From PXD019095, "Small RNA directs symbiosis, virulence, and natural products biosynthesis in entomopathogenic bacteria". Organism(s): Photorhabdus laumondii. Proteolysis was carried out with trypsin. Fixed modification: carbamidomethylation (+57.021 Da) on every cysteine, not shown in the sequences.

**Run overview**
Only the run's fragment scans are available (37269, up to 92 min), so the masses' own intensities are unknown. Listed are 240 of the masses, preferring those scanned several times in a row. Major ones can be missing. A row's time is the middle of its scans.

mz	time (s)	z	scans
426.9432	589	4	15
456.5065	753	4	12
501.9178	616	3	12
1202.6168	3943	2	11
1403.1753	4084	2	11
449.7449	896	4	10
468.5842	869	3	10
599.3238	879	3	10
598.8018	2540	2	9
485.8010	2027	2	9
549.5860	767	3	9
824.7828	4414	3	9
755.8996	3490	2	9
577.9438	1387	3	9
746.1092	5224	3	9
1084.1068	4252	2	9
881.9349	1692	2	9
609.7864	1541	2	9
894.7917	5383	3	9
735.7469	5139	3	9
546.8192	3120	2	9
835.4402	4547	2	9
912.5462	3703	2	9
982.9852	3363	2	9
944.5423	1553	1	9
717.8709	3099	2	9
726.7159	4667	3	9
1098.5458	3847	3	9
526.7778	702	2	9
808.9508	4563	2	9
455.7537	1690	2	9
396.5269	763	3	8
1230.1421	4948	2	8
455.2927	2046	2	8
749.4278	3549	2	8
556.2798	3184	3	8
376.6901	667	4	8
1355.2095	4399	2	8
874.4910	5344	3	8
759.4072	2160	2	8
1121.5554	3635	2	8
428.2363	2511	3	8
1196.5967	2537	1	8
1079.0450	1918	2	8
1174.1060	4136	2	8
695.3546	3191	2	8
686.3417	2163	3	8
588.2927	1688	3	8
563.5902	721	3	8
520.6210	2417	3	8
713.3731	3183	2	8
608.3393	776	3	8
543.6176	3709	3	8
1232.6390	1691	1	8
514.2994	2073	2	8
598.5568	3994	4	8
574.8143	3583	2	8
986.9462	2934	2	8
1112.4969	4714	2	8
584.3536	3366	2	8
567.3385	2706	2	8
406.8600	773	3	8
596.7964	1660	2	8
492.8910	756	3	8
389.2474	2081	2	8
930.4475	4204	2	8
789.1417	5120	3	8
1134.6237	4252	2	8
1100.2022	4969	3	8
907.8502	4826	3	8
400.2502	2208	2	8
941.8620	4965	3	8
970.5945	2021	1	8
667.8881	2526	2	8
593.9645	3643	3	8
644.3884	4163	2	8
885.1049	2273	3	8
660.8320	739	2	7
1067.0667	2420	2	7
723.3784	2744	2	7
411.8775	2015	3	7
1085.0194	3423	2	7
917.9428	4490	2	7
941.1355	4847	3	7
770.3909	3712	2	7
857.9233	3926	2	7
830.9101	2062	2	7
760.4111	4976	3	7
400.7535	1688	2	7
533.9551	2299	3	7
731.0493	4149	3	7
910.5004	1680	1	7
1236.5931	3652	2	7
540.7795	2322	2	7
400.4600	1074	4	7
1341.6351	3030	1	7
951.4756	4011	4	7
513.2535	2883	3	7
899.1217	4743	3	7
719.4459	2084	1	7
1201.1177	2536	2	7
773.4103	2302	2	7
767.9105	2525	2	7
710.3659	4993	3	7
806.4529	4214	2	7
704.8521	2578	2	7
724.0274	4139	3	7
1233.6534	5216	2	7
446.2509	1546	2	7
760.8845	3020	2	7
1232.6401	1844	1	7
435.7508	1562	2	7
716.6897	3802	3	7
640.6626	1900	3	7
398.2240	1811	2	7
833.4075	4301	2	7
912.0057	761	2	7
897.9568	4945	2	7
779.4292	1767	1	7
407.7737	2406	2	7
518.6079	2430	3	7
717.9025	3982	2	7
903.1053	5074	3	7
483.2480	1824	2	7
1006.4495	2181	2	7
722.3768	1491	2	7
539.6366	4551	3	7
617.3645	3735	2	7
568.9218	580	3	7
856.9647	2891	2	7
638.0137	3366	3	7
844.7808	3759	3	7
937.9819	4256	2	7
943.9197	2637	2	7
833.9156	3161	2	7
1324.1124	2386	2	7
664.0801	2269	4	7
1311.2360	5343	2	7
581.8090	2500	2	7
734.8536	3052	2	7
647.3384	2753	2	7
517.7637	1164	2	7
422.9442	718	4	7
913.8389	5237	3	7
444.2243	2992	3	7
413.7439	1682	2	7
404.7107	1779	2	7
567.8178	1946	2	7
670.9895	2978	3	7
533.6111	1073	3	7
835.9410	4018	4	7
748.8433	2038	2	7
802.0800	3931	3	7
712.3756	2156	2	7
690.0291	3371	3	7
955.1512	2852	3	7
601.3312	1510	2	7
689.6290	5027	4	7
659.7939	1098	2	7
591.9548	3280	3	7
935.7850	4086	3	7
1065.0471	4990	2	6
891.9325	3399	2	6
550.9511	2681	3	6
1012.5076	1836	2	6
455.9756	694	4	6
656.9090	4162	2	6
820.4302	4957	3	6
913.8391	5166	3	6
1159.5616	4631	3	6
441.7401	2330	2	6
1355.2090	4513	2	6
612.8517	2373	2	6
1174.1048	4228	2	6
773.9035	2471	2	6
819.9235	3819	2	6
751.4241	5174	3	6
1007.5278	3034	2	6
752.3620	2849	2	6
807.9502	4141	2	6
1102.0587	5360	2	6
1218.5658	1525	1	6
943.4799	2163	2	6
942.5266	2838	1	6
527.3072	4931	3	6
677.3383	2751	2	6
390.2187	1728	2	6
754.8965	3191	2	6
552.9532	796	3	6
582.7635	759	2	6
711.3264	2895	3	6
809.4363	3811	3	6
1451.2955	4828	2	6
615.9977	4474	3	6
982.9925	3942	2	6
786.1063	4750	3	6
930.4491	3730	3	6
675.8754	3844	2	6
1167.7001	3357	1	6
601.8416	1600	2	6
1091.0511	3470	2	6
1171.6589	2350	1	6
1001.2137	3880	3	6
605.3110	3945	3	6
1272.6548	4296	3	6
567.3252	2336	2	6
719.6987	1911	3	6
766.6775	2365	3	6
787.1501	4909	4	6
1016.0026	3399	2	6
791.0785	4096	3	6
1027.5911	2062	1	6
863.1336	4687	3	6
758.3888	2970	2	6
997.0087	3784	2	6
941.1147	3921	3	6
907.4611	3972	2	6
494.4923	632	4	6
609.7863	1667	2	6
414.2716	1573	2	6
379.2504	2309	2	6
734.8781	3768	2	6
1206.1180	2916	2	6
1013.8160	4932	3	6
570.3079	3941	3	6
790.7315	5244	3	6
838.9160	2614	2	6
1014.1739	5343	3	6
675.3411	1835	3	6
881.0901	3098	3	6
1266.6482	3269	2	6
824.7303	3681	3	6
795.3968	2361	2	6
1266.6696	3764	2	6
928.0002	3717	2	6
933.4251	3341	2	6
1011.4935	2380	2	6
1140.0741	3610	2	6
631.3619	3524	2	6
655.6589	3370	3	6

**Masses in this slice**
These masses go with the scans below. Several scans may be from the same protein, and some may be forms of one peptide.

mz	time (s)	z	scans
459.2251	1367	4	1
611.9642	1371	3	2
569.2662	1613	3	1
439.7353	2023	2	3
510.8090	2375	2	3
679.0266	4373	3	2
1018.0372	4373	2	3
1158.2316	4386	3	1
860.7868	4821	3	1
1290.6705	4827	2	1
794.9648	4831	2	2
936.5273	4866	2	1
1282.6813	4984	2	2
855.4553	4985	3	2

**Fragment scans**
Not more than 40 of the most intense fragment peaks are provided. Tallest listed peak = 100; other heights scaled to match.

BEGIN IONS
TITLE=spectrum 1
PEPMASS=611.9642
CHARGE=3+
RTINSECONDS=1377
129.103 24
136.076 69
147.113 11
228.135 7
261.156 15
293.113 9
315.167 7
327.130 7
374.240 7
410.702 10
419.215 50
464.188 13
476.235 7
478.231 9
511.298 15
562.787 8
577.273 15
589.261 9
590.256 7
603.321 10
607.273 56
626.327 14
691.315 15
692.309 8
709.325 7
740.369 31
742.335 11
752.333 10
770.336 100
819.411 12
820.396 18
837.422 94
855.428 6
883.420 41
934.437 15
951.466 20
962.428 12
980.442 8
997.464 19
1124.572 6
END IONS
Fragment ions: y1 (147.113), y2 (261.156), y3 (374.240), y4 (511.298), y5 (626.327), y6 (740.369), y7 (837.422), y7^2 (419.215), y8 (951.466), y8^2 (476.235), b3 (315.167), b4 (478.231), b5 (607.273), b6 (770.336), b7 (883.420), b8 (997.464), y1-H2O (129.103), y7-H2O (819.411), y7-NH3 (820.396), y7-NH3^2 (410.702), y8-NH3 (934.437), b5-H2O (589.261), b6-H2O (752.333), b8-NH3 (980.442), a6 (742.335), a7 (855.428), int(LN) (228.135), int(EY) (293.113), int(PND) (327.130), int(PNDH) (464.188), int(PNDHL) (577.273), int(PNDHLN) (691.315), Imm-Y (136.076), b5-H2O M+1 (590.256), int(PNDHLN) M+1 (692.309)
Rank 1: KGEYEYLNPNDHLNK
Confidence: very strong, 99%
Not ruled out: nothing close
From: Aspartate ammonia-lyase (aspA, A0A6L9JN08)

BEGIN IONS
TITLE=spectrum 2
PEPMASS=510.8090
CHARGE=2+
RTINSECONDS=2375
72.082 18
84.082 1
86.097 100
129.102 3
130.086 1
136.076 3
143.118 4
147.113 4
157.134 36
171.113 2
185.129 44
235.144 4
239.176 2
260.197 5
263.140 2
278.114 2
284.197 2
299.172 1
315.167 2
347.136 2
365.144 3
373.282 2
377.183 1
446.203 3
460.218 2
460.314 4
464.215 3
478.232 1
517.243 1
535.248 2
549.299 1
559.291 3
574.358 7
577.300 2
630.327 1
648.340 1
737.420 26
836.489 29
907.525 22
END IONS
Fragment ions: y1 (147.113), y2 (260.197), y3 (373.282), y4 (460.314), y5 (574.358), y6 (737.420), y7 (836.489), y8 (907.525), b2 (185.129), b3 (284.197), b6 (648.340), y1-H2O (129.102), y1-NH3 (130.086), b6-H2O (630.327), a2 (157.134), int(AV-CO) (143.118), int(AV) (171.113), int(VY-CO) (235.144), int(VY) (263.140), int(YN) (278.114), int(NSI) (315.167), int(YNS-H2O) (347.136), int(YNS) (365.144), int(VYN) (377.183), int(VYNS) (464.215), int(YNSI) (478.232), Imm-V (72.082), Imm-K-NH3 (84.082), Imm-L/I (86.097), Imm-Y (136.076)
Rank 1: IAVYNSILK
Confidence: very strong, 99%
Not ruled out: nothing close
From: Aspartate ammonia-lyase (aspA, A0A6L9JN08)

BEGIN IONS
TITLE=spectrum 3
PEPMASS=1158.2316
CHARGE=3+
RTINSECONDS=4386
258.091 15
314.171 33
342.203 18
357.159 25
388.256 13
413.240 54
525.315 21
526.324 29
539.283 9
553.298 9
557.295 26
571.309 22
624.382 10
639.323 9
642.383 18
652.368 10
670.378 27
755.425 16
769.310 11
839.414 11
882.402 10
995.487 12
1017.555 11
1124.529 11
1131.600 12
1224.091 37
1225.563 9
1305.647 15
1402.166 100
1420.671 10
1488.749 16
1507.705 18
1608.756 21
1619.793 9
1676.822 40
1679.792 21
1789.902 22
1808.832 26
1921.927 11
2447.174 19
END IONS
Fragment ions: y4 (388.256), y5 (525.315), y6 (624.382), y7 (755.425), y9 (1017.555), y12 (1305.647), y13 (1420.671), y14 (1507.705), y15 (1608.756), y16 (1679.792), y17 (1808.832), y18 (1921.927), y23 (2447.174), y23^2 (1224.091), y26^2 (1402.166), b3 (314.171), b4 (413.240), b6 (557.295), b7 (670.378), b6-H2O (539.283), b7-H2O (652.368), a7 (642.383), int(PC) (258.091), int(PCV) (357.159)
Rank 1: LAEVSGLPCVPAEDLIEATSDCGAYVMVHGALK
Confidence: very strong, 99%
Not ruled out: nothing close
From: Aspartate ammonia-lyase (aspA, A0A6L9JN08)
Apparently also in the isolation window: DIIAILGMDELSEDDKLVVAR (2+), giving b3 (342.203), b5 (526.324), y10 (1131.600), y13 (1488.749), y14 (1619.793), y15 (1676.822), y16 (1789.902)

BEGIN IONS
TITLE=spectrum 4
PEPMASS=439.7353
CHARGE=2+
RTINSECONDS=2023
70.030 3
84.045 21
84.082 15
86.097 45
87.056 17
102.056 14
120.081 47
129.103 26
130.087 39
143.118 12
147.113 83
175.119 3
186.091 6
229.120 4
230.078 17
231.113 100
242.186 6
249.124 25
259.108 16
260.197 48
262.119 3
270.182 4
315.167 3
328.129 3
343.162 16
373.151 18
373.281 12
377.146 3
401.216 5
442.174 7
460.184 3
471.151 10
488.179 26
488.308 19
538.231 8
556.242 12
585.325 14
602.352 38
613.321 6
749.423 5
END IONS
Fragment ions: y1 (147.113), y2 (260.197), y3 (373.281), y4 (488.308), y5 (602.352), y6 (749.423), y1-H2O (129.103), y1-NH3 (130.087), y2-H2O (242.186), y5-NH3 (585.325), b2-H2O (259.108), b3-H2O (373.151), b4-H2O (488.179), a1 (102.056), a2 (249.124), int(DI) (229.120), int(ND) (230.078), int(FN) (262.119), int(NDI) (343.162), int(FND) (377.146), Imm-E-H2O (84.045), Imm-K-NH3 (84.082), Imm-L/I (86.097), Imm-N (87.056), Imm-F (120.081)
Rank 1: EFNDILK
Confidence: very strong, 99%
Not ruled out: nothing close
From: Aspartate ammonia-lyase (aspA, A0A6L9JN08)

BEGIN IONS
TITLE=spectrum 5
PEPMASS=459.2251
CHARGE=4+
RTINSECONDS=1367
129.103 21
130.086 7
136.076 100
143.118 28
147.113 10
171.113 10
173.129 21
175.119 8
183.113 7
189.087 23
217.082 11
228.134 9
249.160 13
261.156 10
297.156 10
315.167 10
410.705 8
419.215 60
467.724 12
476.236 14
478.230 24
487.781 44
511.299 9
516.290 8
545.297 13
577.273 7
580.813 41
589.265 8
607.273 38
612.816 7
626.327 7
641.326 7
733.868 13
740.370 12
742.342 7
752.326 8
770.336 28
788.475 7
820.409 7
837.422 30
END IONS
The same neutral mass as scan 1, in a different charge state and at about the same time. Recurring here: scan 1's y1, y2, y4, y5, y6, y7, y7^2 and y8^2.
Fragment ions: y1 (147.113), y2 (261.156), y4 (511.299), y5 (626.327), y6 (740.370), y7 (837.422), y7^2 (419.215), y8^2 (476.236), b3 (315.167), b4 (478.230), b5 (607.273), b6 (770.336), y1-H2O (129.103), y1-NH3 (130.086), y7-NH3^2 (410.705), y8-NH3^2 (467.724), b3-H2O (297.156), b5-H2O (589.265), b6-H2O (752.326), a6 (742.342), int(LN) (228.134), int(PNDHL) (577.273), Imm-Y (136.076)
Rank 1: KGEYEYLNPNDHLNK
Confidence: very strong, 99%
Not ruled out: nothing close
From: Aspartate ammonia-lyase (aspA, A0A6L9JN08)

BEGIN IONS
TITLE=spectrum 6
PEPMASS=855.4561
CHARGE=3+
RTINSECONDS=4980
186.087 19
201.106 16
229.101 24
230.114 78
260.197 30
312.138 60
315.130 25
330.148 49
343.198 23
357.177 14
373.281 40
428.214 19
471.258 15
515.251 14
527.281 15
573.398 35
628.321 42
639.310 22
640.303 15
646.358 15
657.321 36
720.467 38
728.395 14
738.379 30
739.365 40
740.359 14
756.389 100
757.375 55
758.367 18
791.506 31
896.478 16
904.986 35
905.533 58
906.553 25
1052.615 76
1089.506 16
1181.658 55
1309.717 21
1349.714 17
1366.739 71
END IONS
Fragment ions: y2 (260.197), y3 (373.281), y5 (573.398), y6 (720.467), y7 (791.506), y9 (1052.615), y10 (1181.658), y11 (1309.717), y12 (1366.739), y16^2 (904.986), b2 (230.114), b3 (343.198), b4 (471.258), b6 (657.321), b7 (756.389), y11-H2O^2 (646.358), y12-NH3 (1349.714), y16-NH3^2 (896.478), b6-H2O (639.310), b7-H2O (738.379), b7-NH3 (739.365), a7 (728.395), int(GQ) (186.087), int(PM-CO) (201.106), int(PM) (229.101), int(PMT-H2O) (312.138), int(QDA) (315.130), int(PMT) (330.148), int(LQD) (357.177), int(LQDA) (428.214), int(PMTLGQ) (628.321), b6-H2O M+1 (640.303), b7-NH3 M+1 (740.359)
Rank 1: TQLQDAVPMTLGQEFNAFSILLK
Confidence: very strong, 99%
Not ruled out: nothing close
From: Aspartate ammonia-lyase (aspA, A0A6L9JN08)

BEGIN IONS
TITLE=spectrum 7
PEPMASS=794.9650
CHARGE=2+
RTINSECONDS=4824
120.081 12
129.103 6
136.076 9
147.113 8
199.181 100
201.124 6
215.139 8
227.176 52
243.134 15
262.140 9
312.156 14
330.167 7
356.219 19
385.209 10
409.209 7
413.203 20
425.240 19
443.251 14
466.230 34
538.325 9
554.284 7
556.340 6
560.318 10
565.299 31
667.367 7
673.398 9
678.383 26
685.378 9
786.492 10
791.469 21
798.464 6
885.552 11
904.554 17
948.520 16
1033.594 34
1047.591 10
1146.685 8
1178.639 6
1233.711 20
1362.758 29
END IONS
Fragment ions: y1 (147.113), y2 (262.140), y3 (409.209), y4 (466.230), y5 (565.299), y6 (678.383), y7 (791.469), y8 (904.554), y9 (1033.594), y10 (1146.685), y11 (1233.711), y12 (1362.758), b2 (227.176), b3 (356.219), b4 (443.251), b5 (556.340), b6 (685.378), b7 (798.464), y1-H2O (129.103), b4-H2O (425.240), b5-H2O (538.325), b6-H2O (667.367), a2 (199.181), int(SI) (201.124), int(IE-CO) (215.139), int(IE) (243.134), int(IES-H2O) (312.156), int(IES) (330.167), Imm-F (120.081)
Rank 1: LIESIELLIVGFDK
Confidence: very strong, 99%
Not ruled out: nothing close
From: Aspartate ammonia-lyase (aspA, A0A6L9JN08)

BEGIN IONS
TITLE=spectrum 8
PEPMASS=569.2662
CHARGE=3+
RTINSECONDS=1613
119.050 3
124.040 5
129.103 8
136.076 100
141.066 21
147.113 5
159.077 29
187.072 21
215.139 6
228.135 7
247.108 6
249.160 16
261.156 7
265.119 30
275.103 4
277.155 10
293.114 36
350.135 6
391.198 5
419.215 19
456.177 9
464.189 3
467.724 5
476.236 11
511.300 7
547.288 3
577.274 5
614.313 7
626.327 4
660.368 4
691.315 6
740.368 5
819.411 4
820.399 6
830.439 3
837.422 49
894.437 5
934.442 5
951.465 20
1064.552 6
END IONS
Compared with scan 1, the neutral mass is about 128.09 Da lighter. Recurring here: that scan's y2, y4, y5, y6, y7, y7^2, y8 and y8^2. Moved by the same mass: that scan's b3 to 187.072 (b2 here), b4 to 350.135 (b3 here).
Fragment ions: y1 (147.113), y2 (261.156), y4 (511.300), y5 (626.327), y6 (740.368), y7 (837.422), y7^2 (419.215), y8 (951.465), y8^2 (476.236), y9 (1064.552), y10^2 (614.313), b2 (187.072), b3 (350.135), y1-H2O (129.103), y7-H2O (819.411), y7-NH3 (820.399), y8-NH3 (934.442), y8-NH3^2 (467.724), a2 (159.077), int(LN) (228.135), int(YL-CO) (249.160), int(EY-CO) (265.119), int(EY-H2O) (275.103), int(YL) (277.155), int(EY) (293.114), int(YLN) (391.198), int(YEY) (456.177), int(PNDH) (464.189), int(PNDHL) (577.274), int(PNDHLN) (691.315), Imm-Y (136.076)
Rank 1: GEYEYLNPNDHLNK
Confidence: very strong, 99%
Not ruled out: nothing close
From: Aspartate ammonia-lyase (aspA, A0A6L9JN08)

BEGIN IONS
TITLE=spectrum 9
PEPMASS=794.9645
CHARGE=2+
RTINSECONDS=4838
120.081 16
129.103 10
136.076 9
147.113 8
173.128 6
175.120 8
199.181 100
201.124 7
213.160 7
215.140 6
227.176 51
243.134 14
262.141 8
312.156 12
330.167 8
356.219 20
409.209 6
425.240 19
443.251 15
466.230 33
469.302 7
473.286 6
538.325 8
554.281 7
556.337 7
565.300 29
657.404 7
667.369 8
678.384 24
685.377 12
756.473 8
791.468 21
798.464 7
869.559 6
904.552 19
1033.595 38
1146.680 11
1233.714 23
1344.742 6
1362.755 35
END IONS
Same precursor as scan 7 and at about the same time. The peaks in common include scan 7's y5, y6, y7, y8, y9, y10, y11 and y12.
Fragment ions: y1 (147.113), y2 (262.141), y3 (409.209), y4 (466.230), y5 (565.300), y6 (678.384), y7 (791.468), y8 (904.552), y9 (1033.595), y10 (1146.680), y11 (1233.714), y12 (1362.755), b2 (227.176), b3 (356.219), b4 (443.251), b5 (556.337), b6 (685.377), b7 (798.464), y1-H2O (129.103), y12-H2O (1344.742), b4-H2O (425.240), b5-H2O (538.325), b6-H2O (667.369), a2 (199.181), int(SI-CO) (173.128), int(SI) (201.124), int(IV) (213.160), int(IE-CO) (215.140), int(IE) (243.134), int(IES-H2O) (312.156), int(IES) (330.167), int(IELL) (469.302), Imm-F (120.081)
Rank 1: LIESIELLIVGFDK
Confidence: very strong, 99%
Not ruled out: nothing close
From: Aspartate ammonia-lyase (aspA, A0A6L9JN08)

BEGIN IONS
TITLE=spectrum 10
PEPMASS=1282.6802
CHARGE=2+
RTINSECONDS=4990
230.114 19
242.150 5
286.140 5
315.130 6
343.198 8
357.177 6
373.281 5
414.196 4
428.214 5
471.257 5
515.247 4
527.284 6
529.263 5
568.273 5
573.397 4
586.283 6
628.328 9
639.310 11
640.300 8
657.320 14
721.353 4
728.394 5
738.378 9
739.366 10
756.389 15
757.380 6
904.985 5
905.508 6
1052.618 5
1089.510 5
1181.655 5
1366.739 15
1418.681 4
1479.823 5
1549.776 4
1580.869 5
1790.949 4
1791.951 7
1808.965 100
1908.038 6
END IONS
Same neutral mass as scan 6, in a different charge state and at about the same time. The peaks in common include that scan's b6, b7, y3, y5, y9, y10, y12 and y16^2.
Fragment ions: y3 (373.281), y5 (573.397), y9 (1052.618), y10 (1181.655), y12 (1366.739), y13 (1479.823), y14 (1580.869), y16 (1808.965), y16^2 (904.985), y17 (1908.038), b2 (230.114), b3 (343.198), b4 (471.257), b5 (586.283), b6 (657.320), b7 (756.389), y16-H2O (1790.949), y16-NH3 (1791.951), b5-H2O (568.273), b6-H2O (639.310), b6-NH3 (640.300), b7-H2O (738.378), b7-NH3 (739.366), a7 (728.394), int(QL) (242.150), int(DAV) (286.140), int(QDA) (315.130), int(LQD) (357.177), int(QDAV) (414.196), int(LQDA) (428.214), b7 M+1 (757.380)
Rank 1: TQLQDAVPMTLGQEFNAFSILLK
Confidence: very strong, 99%
Not ruled out: nothing close
From: Aspartate ammonia-lyase (aspA, A0A6L9JN08)

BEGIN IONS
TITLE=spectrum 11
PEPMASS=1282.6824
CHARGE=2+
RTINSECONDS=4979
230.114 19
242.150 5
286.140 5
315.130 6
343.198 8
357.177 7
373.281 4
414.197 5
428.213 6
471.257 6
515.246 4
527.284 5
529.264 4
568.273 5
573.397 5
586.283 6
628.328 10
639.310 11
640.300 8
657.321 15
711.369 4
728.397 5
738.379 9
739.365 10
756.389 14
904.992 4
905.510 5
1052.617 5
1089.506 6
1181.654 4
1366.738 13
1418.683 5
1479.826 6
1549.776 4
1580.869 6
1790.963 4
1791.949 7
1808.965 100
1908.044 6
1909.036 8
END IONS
The same neutral mass as scan 6, at another charge and at about the same time. Shared peaks include that scan's b6, b7, y3, y5, y9, y10, y12 and y16^2.
Fragment ions: y3 (373.281), y5 (573.397), y9 (1052.617), y10 (1181.654), y12 (1366.738), y13 (1479.826), y14 (1580.869), y16 (1808.965), y16^2 (904.992), y17 (1908.044), b2 (230.114), b3 (343.198), b4 (471.257), b5 (586.283), b6 (657.321), b7 (756.389), y16-H2O (1790.963), y16-NH3 (1791.949), b5-H2O (568.273), b6-H2O (639.310), b6-NH3 (640.300), b7-H2O (738.379), b7-NH3 (739.365), a7 (728.397), int(QL) (242.150), int(DAV) (286.140), int(QDA) (315.130), int(LQD) (357.177), int(QDAV) (414.197), int(LQDA) (428.213), y17 M+1 (1909.036)
Rank 1: TQLQDAVPMTLGQEFNAFSILLK
Confidence: very strong, 99%
Not ruled out: nothing close
From: Aspartate ammonia-lyase (aspA, A0A6L9JN08)

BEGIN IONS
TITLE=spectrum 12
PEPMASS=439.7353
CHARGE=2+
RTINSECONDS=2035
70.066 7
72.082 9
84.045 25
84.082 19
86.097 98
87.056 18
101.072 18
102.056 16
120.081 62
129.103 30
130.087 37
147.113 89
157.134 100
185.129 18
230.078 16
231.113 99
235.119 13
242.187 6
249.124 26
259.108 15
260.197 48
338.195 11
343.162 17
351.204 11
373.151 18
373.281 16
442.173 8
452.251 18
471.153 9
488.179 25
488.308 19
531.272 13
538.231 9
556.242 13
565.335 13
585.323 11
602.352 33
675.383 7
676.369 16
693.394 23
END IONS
Same precursor as scan 4 and at about the same time. Shared peaks include that scan's y1, y2, y3, y4 and y5.
Fragment ions: y1 (147.113), y2 (260.197), y3 (373.281), y4 (488.308), y5 (602.352), y1-H2O (129.103), y1-NH3 (130.087), y2-H2O (242.187), y5-NH3 (585.323), b2-H2O (259.108), b3-H2O (373.151), b4-H2O (488.179), a1 (102.056), a2 (249.124), int(ND) (230.078), int(NDI) (343.162), Imm-E-H2O (84.045), Imm-K-NH3 (84.082), Imm-L/I (86.097), Imm-N (87.056), Imm-F (120.081)
Rank 1: EFNDILK
Confidence: very strong, 99%
Not ruled out: nothing close
From: Aspartate ammonia-lyase (aspA, A0A6L9JN08)

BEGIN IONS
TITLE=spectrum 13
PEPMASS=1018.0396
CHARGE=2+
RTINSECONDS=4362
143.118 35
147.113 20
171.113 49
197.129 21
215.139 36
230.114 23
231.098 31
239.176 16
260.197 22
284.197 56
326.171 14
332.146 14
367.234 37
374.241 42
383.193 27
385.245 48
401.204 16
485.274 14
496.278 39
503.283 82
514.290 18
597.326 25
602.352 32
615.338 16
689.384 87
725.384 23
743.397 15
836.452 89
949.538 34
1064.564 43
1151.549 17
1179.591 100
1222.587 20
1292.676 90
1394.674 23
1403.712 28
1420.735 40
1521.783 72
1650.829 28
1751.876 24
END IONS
Fragment ions: y1 (147.113), y2 (260.197), y3 (374.241), y4 (503.283), y5 (602.352), y6 (689.384), y7 (836.452), y8 (949.538), y9 (1064.564), y10 (1179.591), y11 (1292.676), y12 (1420.735), y13 (1521.783), y14 (1650.829), y15 (1751.876), b2 (171.113), b3 (284.197), b4 (385.245), b5 (514.290), b6 (615.338), b7 (743.397), y4-H2O (485.274), y12-NH3 (1403.712), b4-H2O (367.234), b5-H2O (496.278), b6-H2O (597.326), b7-H2O (725.384), a2 (143.118), int(LT-H2O) (197.129), int(LT) (215.139), int(TQ) (230.114), int(TE) (231.098), int(TET) (332.146)
Rank 1: GLLTETQLDDIFSVENLK
Confidence: very strong, 99%
Not ruled out: nothing close
From: Aspartate ammonia-lyase (aspA, A0A6L9JN08)

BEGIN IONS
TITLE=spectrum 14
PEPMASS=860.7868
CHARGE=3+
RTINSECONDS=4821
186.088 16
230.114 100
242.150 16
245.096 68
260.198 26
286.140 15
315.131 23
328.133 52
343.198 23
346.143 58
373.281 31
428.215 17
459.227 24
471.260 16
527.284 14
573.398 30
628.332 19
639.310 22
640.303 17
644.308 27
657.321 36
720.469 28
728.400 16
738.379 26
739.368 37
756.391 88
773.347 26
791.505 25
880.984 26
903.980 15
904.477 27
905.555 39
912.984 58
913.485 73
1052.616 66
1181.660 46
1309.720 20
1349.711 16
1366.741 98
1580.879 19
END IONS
Relative to scan 11, this peptide measures about 15.99 Da heavier. Shared peaks include that scan's b6, b7, y3, y5, y9, y10, y12 and y14. Moved by the same mass, divided by the ion's charge: that scan's y16^2 to 912.984.
Fragment ions: y2 (260.198), y3 (373.281), y5 (573.398), y6 (720.469), y7 (791.505), y8 (905.555), y9 (1052.616), y10 (1181.660), y11 (1309.720), y12 (1366.741), y14 (1580.879), y16^2 (912.984), b2 (230.114), b3 (343.198), b4 (471.260), b6 (657.321), b7 (756.391), y12-NH3 (1349.711), y16-CH4SO^2 (880.984), y16-H2O^2 (903.980), y16-NH3^2 (904.477), b6-H2O (639.310), b7-H2O (738.379), b7-NH3 (739.368), a7 (728.400), int(GQ) (186.088), int(QL) (242.150), int(PM(ox)) (245.096), int(DAV) (286.140), int(QDA) (315.131), int(PM(ox)T-H2O) (328.133), int(PM(ox)T) (346.143), int(LQDA) (428.215), int(PM(ox)TL) (459.227), int(PM(ox)TLGQ) (644.308), b6-H2O M+1 (640.303), y16^2 M+1 (913.485)
Rank 1: TQLQDAVPM(ox)TLGQEFNAFSILLK
Confidence: very strong, 99%
Not ruled out: nothing close
From: Aspartate ammonia-lyase (aspA, A0A6L9JN08)

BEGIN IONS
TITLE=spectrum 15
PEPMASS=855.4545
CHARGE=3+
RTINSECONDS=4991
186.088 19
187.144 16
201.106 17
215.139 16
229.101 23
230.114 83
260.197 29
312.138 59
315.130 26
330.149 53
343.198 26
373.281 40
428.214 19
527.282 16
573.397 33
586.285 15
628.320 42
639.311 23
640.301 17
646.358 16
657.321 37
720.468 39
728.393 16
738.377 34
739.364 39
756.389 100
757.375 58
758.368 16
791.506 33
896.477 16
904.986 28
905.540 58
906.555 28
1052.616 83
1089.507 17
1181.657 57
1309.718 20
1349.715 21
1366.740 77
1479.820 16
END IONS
Same neutral mass as scan 10, in a different charge state and at about the same time. Shared peaks include that scan's b7, y3, y5, y9, y10, y12, y13 and y16^2.
Fragment ions: y2 (260.197), y3 (373.281), y3^2 (187.144), y5 (573.397), y6 (720.468), y7 (791.506), y8 (905.540), y9 (1052.616), y10 (1181.657), y11 (1309.718), y12 (1366.740), y13 (1479.820), y16^2 (904.986), b2 (230.114), b3 (343.198), b5 (586.285), b6 (657.321), b7 (756.389), y11-H2O^2 (646.358), y12-NH3 (1349.715), y16-NH3^2 (896.477), b6-H2O (639.311), b7-H2O (738.377), b7-NH3 (739.364), a7 (728.393), int(GQ) (186.088), int(PM-CO) (201.106), int(TL) (215.139), int(PM) (229.101), int(PMT-H2O) (312.138), int(QDA) (315.130), int(PMT) (330.149), int(LQDA) (428.214), int(PMTLGQ) (628.320), y8 M+1 (906.555)
Rank 1: TQLQDAVPMTLGQEFNAFSILLK
Confidence: very strong, 99%
Not ruled out: nothing close
From: Aspartate ammonia-lyase (aspA, A0A6L9JN08)

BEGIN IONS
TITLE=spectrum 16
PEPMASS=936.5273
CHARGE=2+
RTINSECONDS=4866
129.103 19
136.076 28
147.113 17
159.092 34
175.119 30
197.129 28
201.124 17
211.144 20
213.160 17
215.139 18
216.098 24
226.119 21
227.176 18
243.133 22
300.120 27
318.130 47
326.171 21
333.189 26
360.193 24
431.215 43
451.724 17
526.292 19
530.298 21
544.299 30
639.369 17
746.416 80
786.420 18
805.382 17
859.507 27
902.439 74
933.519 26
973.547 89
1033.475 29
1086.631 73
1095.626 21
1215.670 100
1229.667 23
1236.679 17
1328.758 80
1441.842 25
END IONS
Fragment ions: y1 (175.119), y3 (333.189), y8 (746.416), y9 (859.507), y10 (973.547), y11 (1086.631), y12 (1215.670), y13 (1328.758), y14 (1441.842), b3 (318.130), b4 (431.215), b5 (544.299), b7 (786.420), b3-H2O (300.120), b5-H2O (526.292), b6-H2O (639.369), b12-H2O (1236.679), int(EL-CO) (215.139), int(LL) (227.176), int(EL) (243.133)
Rank 1: TSELLLEINLGATAIGTR
Confidence: very strong, 99%
Not ruled out: nothing close
From: Aspartate ammonia-lyase (aspA, A0A6L9JN08)

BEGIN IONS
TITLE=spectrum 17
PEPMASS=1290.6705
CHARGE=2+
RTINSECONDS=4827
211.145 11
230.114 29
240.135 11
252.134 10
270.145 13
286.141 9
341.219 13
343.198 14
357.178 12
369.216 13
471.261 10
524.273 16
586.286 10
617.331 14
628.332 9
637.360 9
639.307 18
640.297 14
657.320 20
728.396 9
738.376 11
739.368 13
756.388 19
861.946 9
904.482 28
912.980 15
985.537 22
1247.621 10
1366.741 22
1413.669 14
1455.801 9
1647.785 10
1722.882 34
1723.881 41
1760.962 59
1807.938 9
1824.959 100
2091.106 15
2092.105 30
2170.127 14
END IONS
The same neutral mass as scan 14, at another charge and at about the same time. Recurring here: scan 14's b2, b3, b4, b6, b7, y12 and y16^2.
Fragment ions: y12 (1366.741), y16 (1824.959), y16^2 (912.980), b2 (230.114), b3 (343.198), b4 (471.261), b5 (586.286), b6 (657.320), b7 (756.388), y16-CH4SO (1760.962), y16-NH3 (1807.938), y19-H2O (2092.105), b6-H2O (639.307), b6-NH3 (640.297), b7-H2O (738.376), b7-NH3 (739.368), a7 (728.396), int(DAV) (286.141), int(LQD) (357.178)
Rank 1: TQLQDAVPM(ox)TLGQEFNAFSILLK
Confidence: strong, 90%
Not ruled out: nothing close
From: Aspartate ammonia-lyase (aspA, A0A6L9JN08)

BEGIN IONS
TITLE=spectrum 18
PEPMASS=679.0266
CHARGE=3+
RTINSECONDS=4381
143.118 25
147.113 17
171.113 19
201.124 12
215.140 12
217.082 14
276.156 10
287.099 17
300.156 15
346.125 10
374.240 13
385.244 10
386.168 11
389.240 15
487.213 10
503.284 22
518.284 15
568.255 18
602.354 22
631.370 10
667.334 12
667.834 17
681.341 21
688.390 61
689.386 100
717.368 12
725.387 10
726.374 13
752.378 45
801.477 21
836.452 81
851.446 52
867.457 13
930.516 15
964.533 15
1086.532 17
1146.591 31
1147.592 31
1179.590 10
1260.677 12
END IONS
Same neutral mass as scan 13, in a different charge state and at about the same time. Recurring here: that scan's b4, y1, y3, y4, y5, y6, y7 and y10.
Fragment ions: y1 (147.113), y3 (374.240), y4 (503.284), y5 (602.354), y6 (689.386), y7 (836.452), y10 (1179.590), b2 (171.113), b4 (385.244), b10 (1086.532), b7-H2O (725.387), b7-NH3 (726.374), a2 (143.118), int(LT) (215.140)
Rank 1: GLLTETQLDDIFSVENLK
Confidence: very strong, 99%
Not ruled out: nothing close
From: Aspartate ammonia-lyase (aspA, A0A6L9JN08)

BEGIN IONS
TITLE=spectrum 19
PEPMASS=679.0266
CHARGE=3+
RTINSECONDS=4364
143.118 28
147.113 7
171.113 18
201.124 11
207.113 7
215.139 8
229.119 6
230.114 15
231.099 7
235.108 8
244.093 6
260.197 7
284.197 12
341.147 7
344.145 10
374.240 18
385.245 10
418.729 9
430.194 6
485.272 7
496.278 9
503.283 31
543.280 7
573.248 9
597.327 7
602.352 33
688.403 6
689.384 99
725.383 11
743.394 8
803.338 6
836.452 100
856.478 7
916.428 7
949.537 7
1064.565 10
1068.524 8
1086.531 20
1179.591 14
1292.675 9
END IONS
Same precursor as scan 18 and at about the same time. The peaks in common include that scan's b10, y1, y3, y4, y5, y6, y7 and y10.
Fragment ions: y1 (147.113), y2 (260.197), y3 (374.240), y4 (503.283), y5 (602.352), y6 (689.384), y7 (836.452), y7^2 (418.729), y8 (949.537), y9 (1064.565), y10 (1179.591), y11 (1292.675), b2 (171.113), b3 (284.197), b4 (385.245), b7 (743.394), b8 (856.478), b10 (1086.531), y4-H2O (485.272), b5-H2O (496.278), b6-H2O (597.327), b7-H2O (725.383), b10-H2O (1068.524), a2 (143.118), int(LD-CO) (201.124), int(FS-CO) (207.113), int(LT) (215.139), int(LD) (229.119), int(TQ) (230.114), int(TE) (231.099), int(FS) (235.108), int(EN) (244.093), int(LDD) (344.145), int(SVEN) (430.194)
Rank 1: GLLTETQLDDIFSVENLK
Confidence: very strong, 99%
Not ruled out: nothing close
From: Aspartate ammonia-lyase (aspA, A0A6L9JN08)

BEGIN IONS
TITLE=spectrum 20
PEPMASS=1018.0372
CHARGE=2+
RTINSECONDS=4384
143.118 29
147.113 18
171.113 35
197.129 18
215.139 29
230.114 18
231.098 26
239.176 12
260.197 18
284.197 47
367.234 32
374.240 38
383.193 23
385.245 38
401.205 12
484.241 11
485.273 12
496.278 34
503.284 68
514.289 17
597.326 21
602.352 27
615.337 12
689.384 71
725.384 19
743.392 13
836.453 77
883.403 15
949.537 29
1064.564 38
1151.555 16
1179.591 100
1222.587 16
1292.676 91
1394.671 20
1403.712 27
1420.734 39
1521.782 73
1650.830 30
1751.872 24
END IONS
The same neutral mass as scan 18, in a different charge state and at about the same time. The peaks in common include that scan's b4, y1, y3, y4, y5, y6, y7 and y10.
Fragment ions: y1 (147.113), y2 (260.197), y3 (374.240), y4 (503.284), y5 (602.352), y6 (689.384), y7 (836.453), y8 (949.537), y9 (1064.564), y10 (1179.591), y11 (1292.676), y12 (1420.734), y13 (1521.782), y14 (1650.830), y15 (1751.872), b2 (171.113), b3 (284.197), b4 (385.245), b5 (514.289), b6 (615.337), b7 (743.392), y4-H2O (485.273), y12-NH3 (1403.712), b4-H2O (367.234), b5-H2O (496.278), b6-H2O (597.326), b7-H2O (725.384), a2 (143.118), int(LT-H2O) (197.129), int(LT) (215.139), int(TQ) (230.114), int(TE) (231.098)
Rank 1: GLLTETQLDDIFSVENLK
Confidence: very strong, 99%
Not ruled out: nothing close
From: Aspartate ammonia-lyase (aspA, A0A6L9JN08)

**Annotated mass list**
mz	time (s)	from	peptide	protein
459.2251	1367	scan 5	KGEYEYLNPNDHLNK	aspA
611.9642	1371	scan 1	KGEYEYLNPNDHLNK	aspA
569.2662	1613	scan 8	GEYEYLNPNDHLNK	aspA
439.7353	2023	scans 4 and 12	EFNDILK	aspA
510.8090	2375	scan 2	IAVYNSILK	aspA
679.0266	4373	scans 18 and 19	GLLTETQLDDIFSVENLK	aspA
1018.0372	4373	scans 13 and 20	GLLTETQLDDIFSVENLK	aspA
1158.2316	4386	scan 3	LAEVSGLPCVPAEDLIEATSDCGAYVMVHGALK	aspA
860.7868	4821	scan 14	TQLQDAVPM(ox)TLGQEFNAFSILLK	aspA
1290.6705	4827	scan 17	TQLQDAVPM(ox)TLGQEFNAFSILLK	aspA
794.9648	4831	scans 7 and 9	LIESIELLIVGFDK	aspA
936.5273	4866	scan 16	TSELLLEINLGATAIGTR	aspA
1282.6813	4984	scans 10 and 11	TQLQDAVPMTLGQEFNAFSILLK	aspA
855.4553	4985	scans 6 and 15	TQLQDAVPMTLGQEFNAFSILLK	aspA

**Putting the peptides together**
- Scans 1, 2, 3, 4, 5, 6, 7, 8, 9, 10, 11, 12, 13, 14, 15, 16, 17, 18, 19 and 20: 9 peptides of Aspartate ammonia-lyase (aspA, A0A6L9JN08). These scans cover residues 126-140, 154-176, 180-186, 190-212, 221-238, 253-285 and 446-463 of its 474 residues.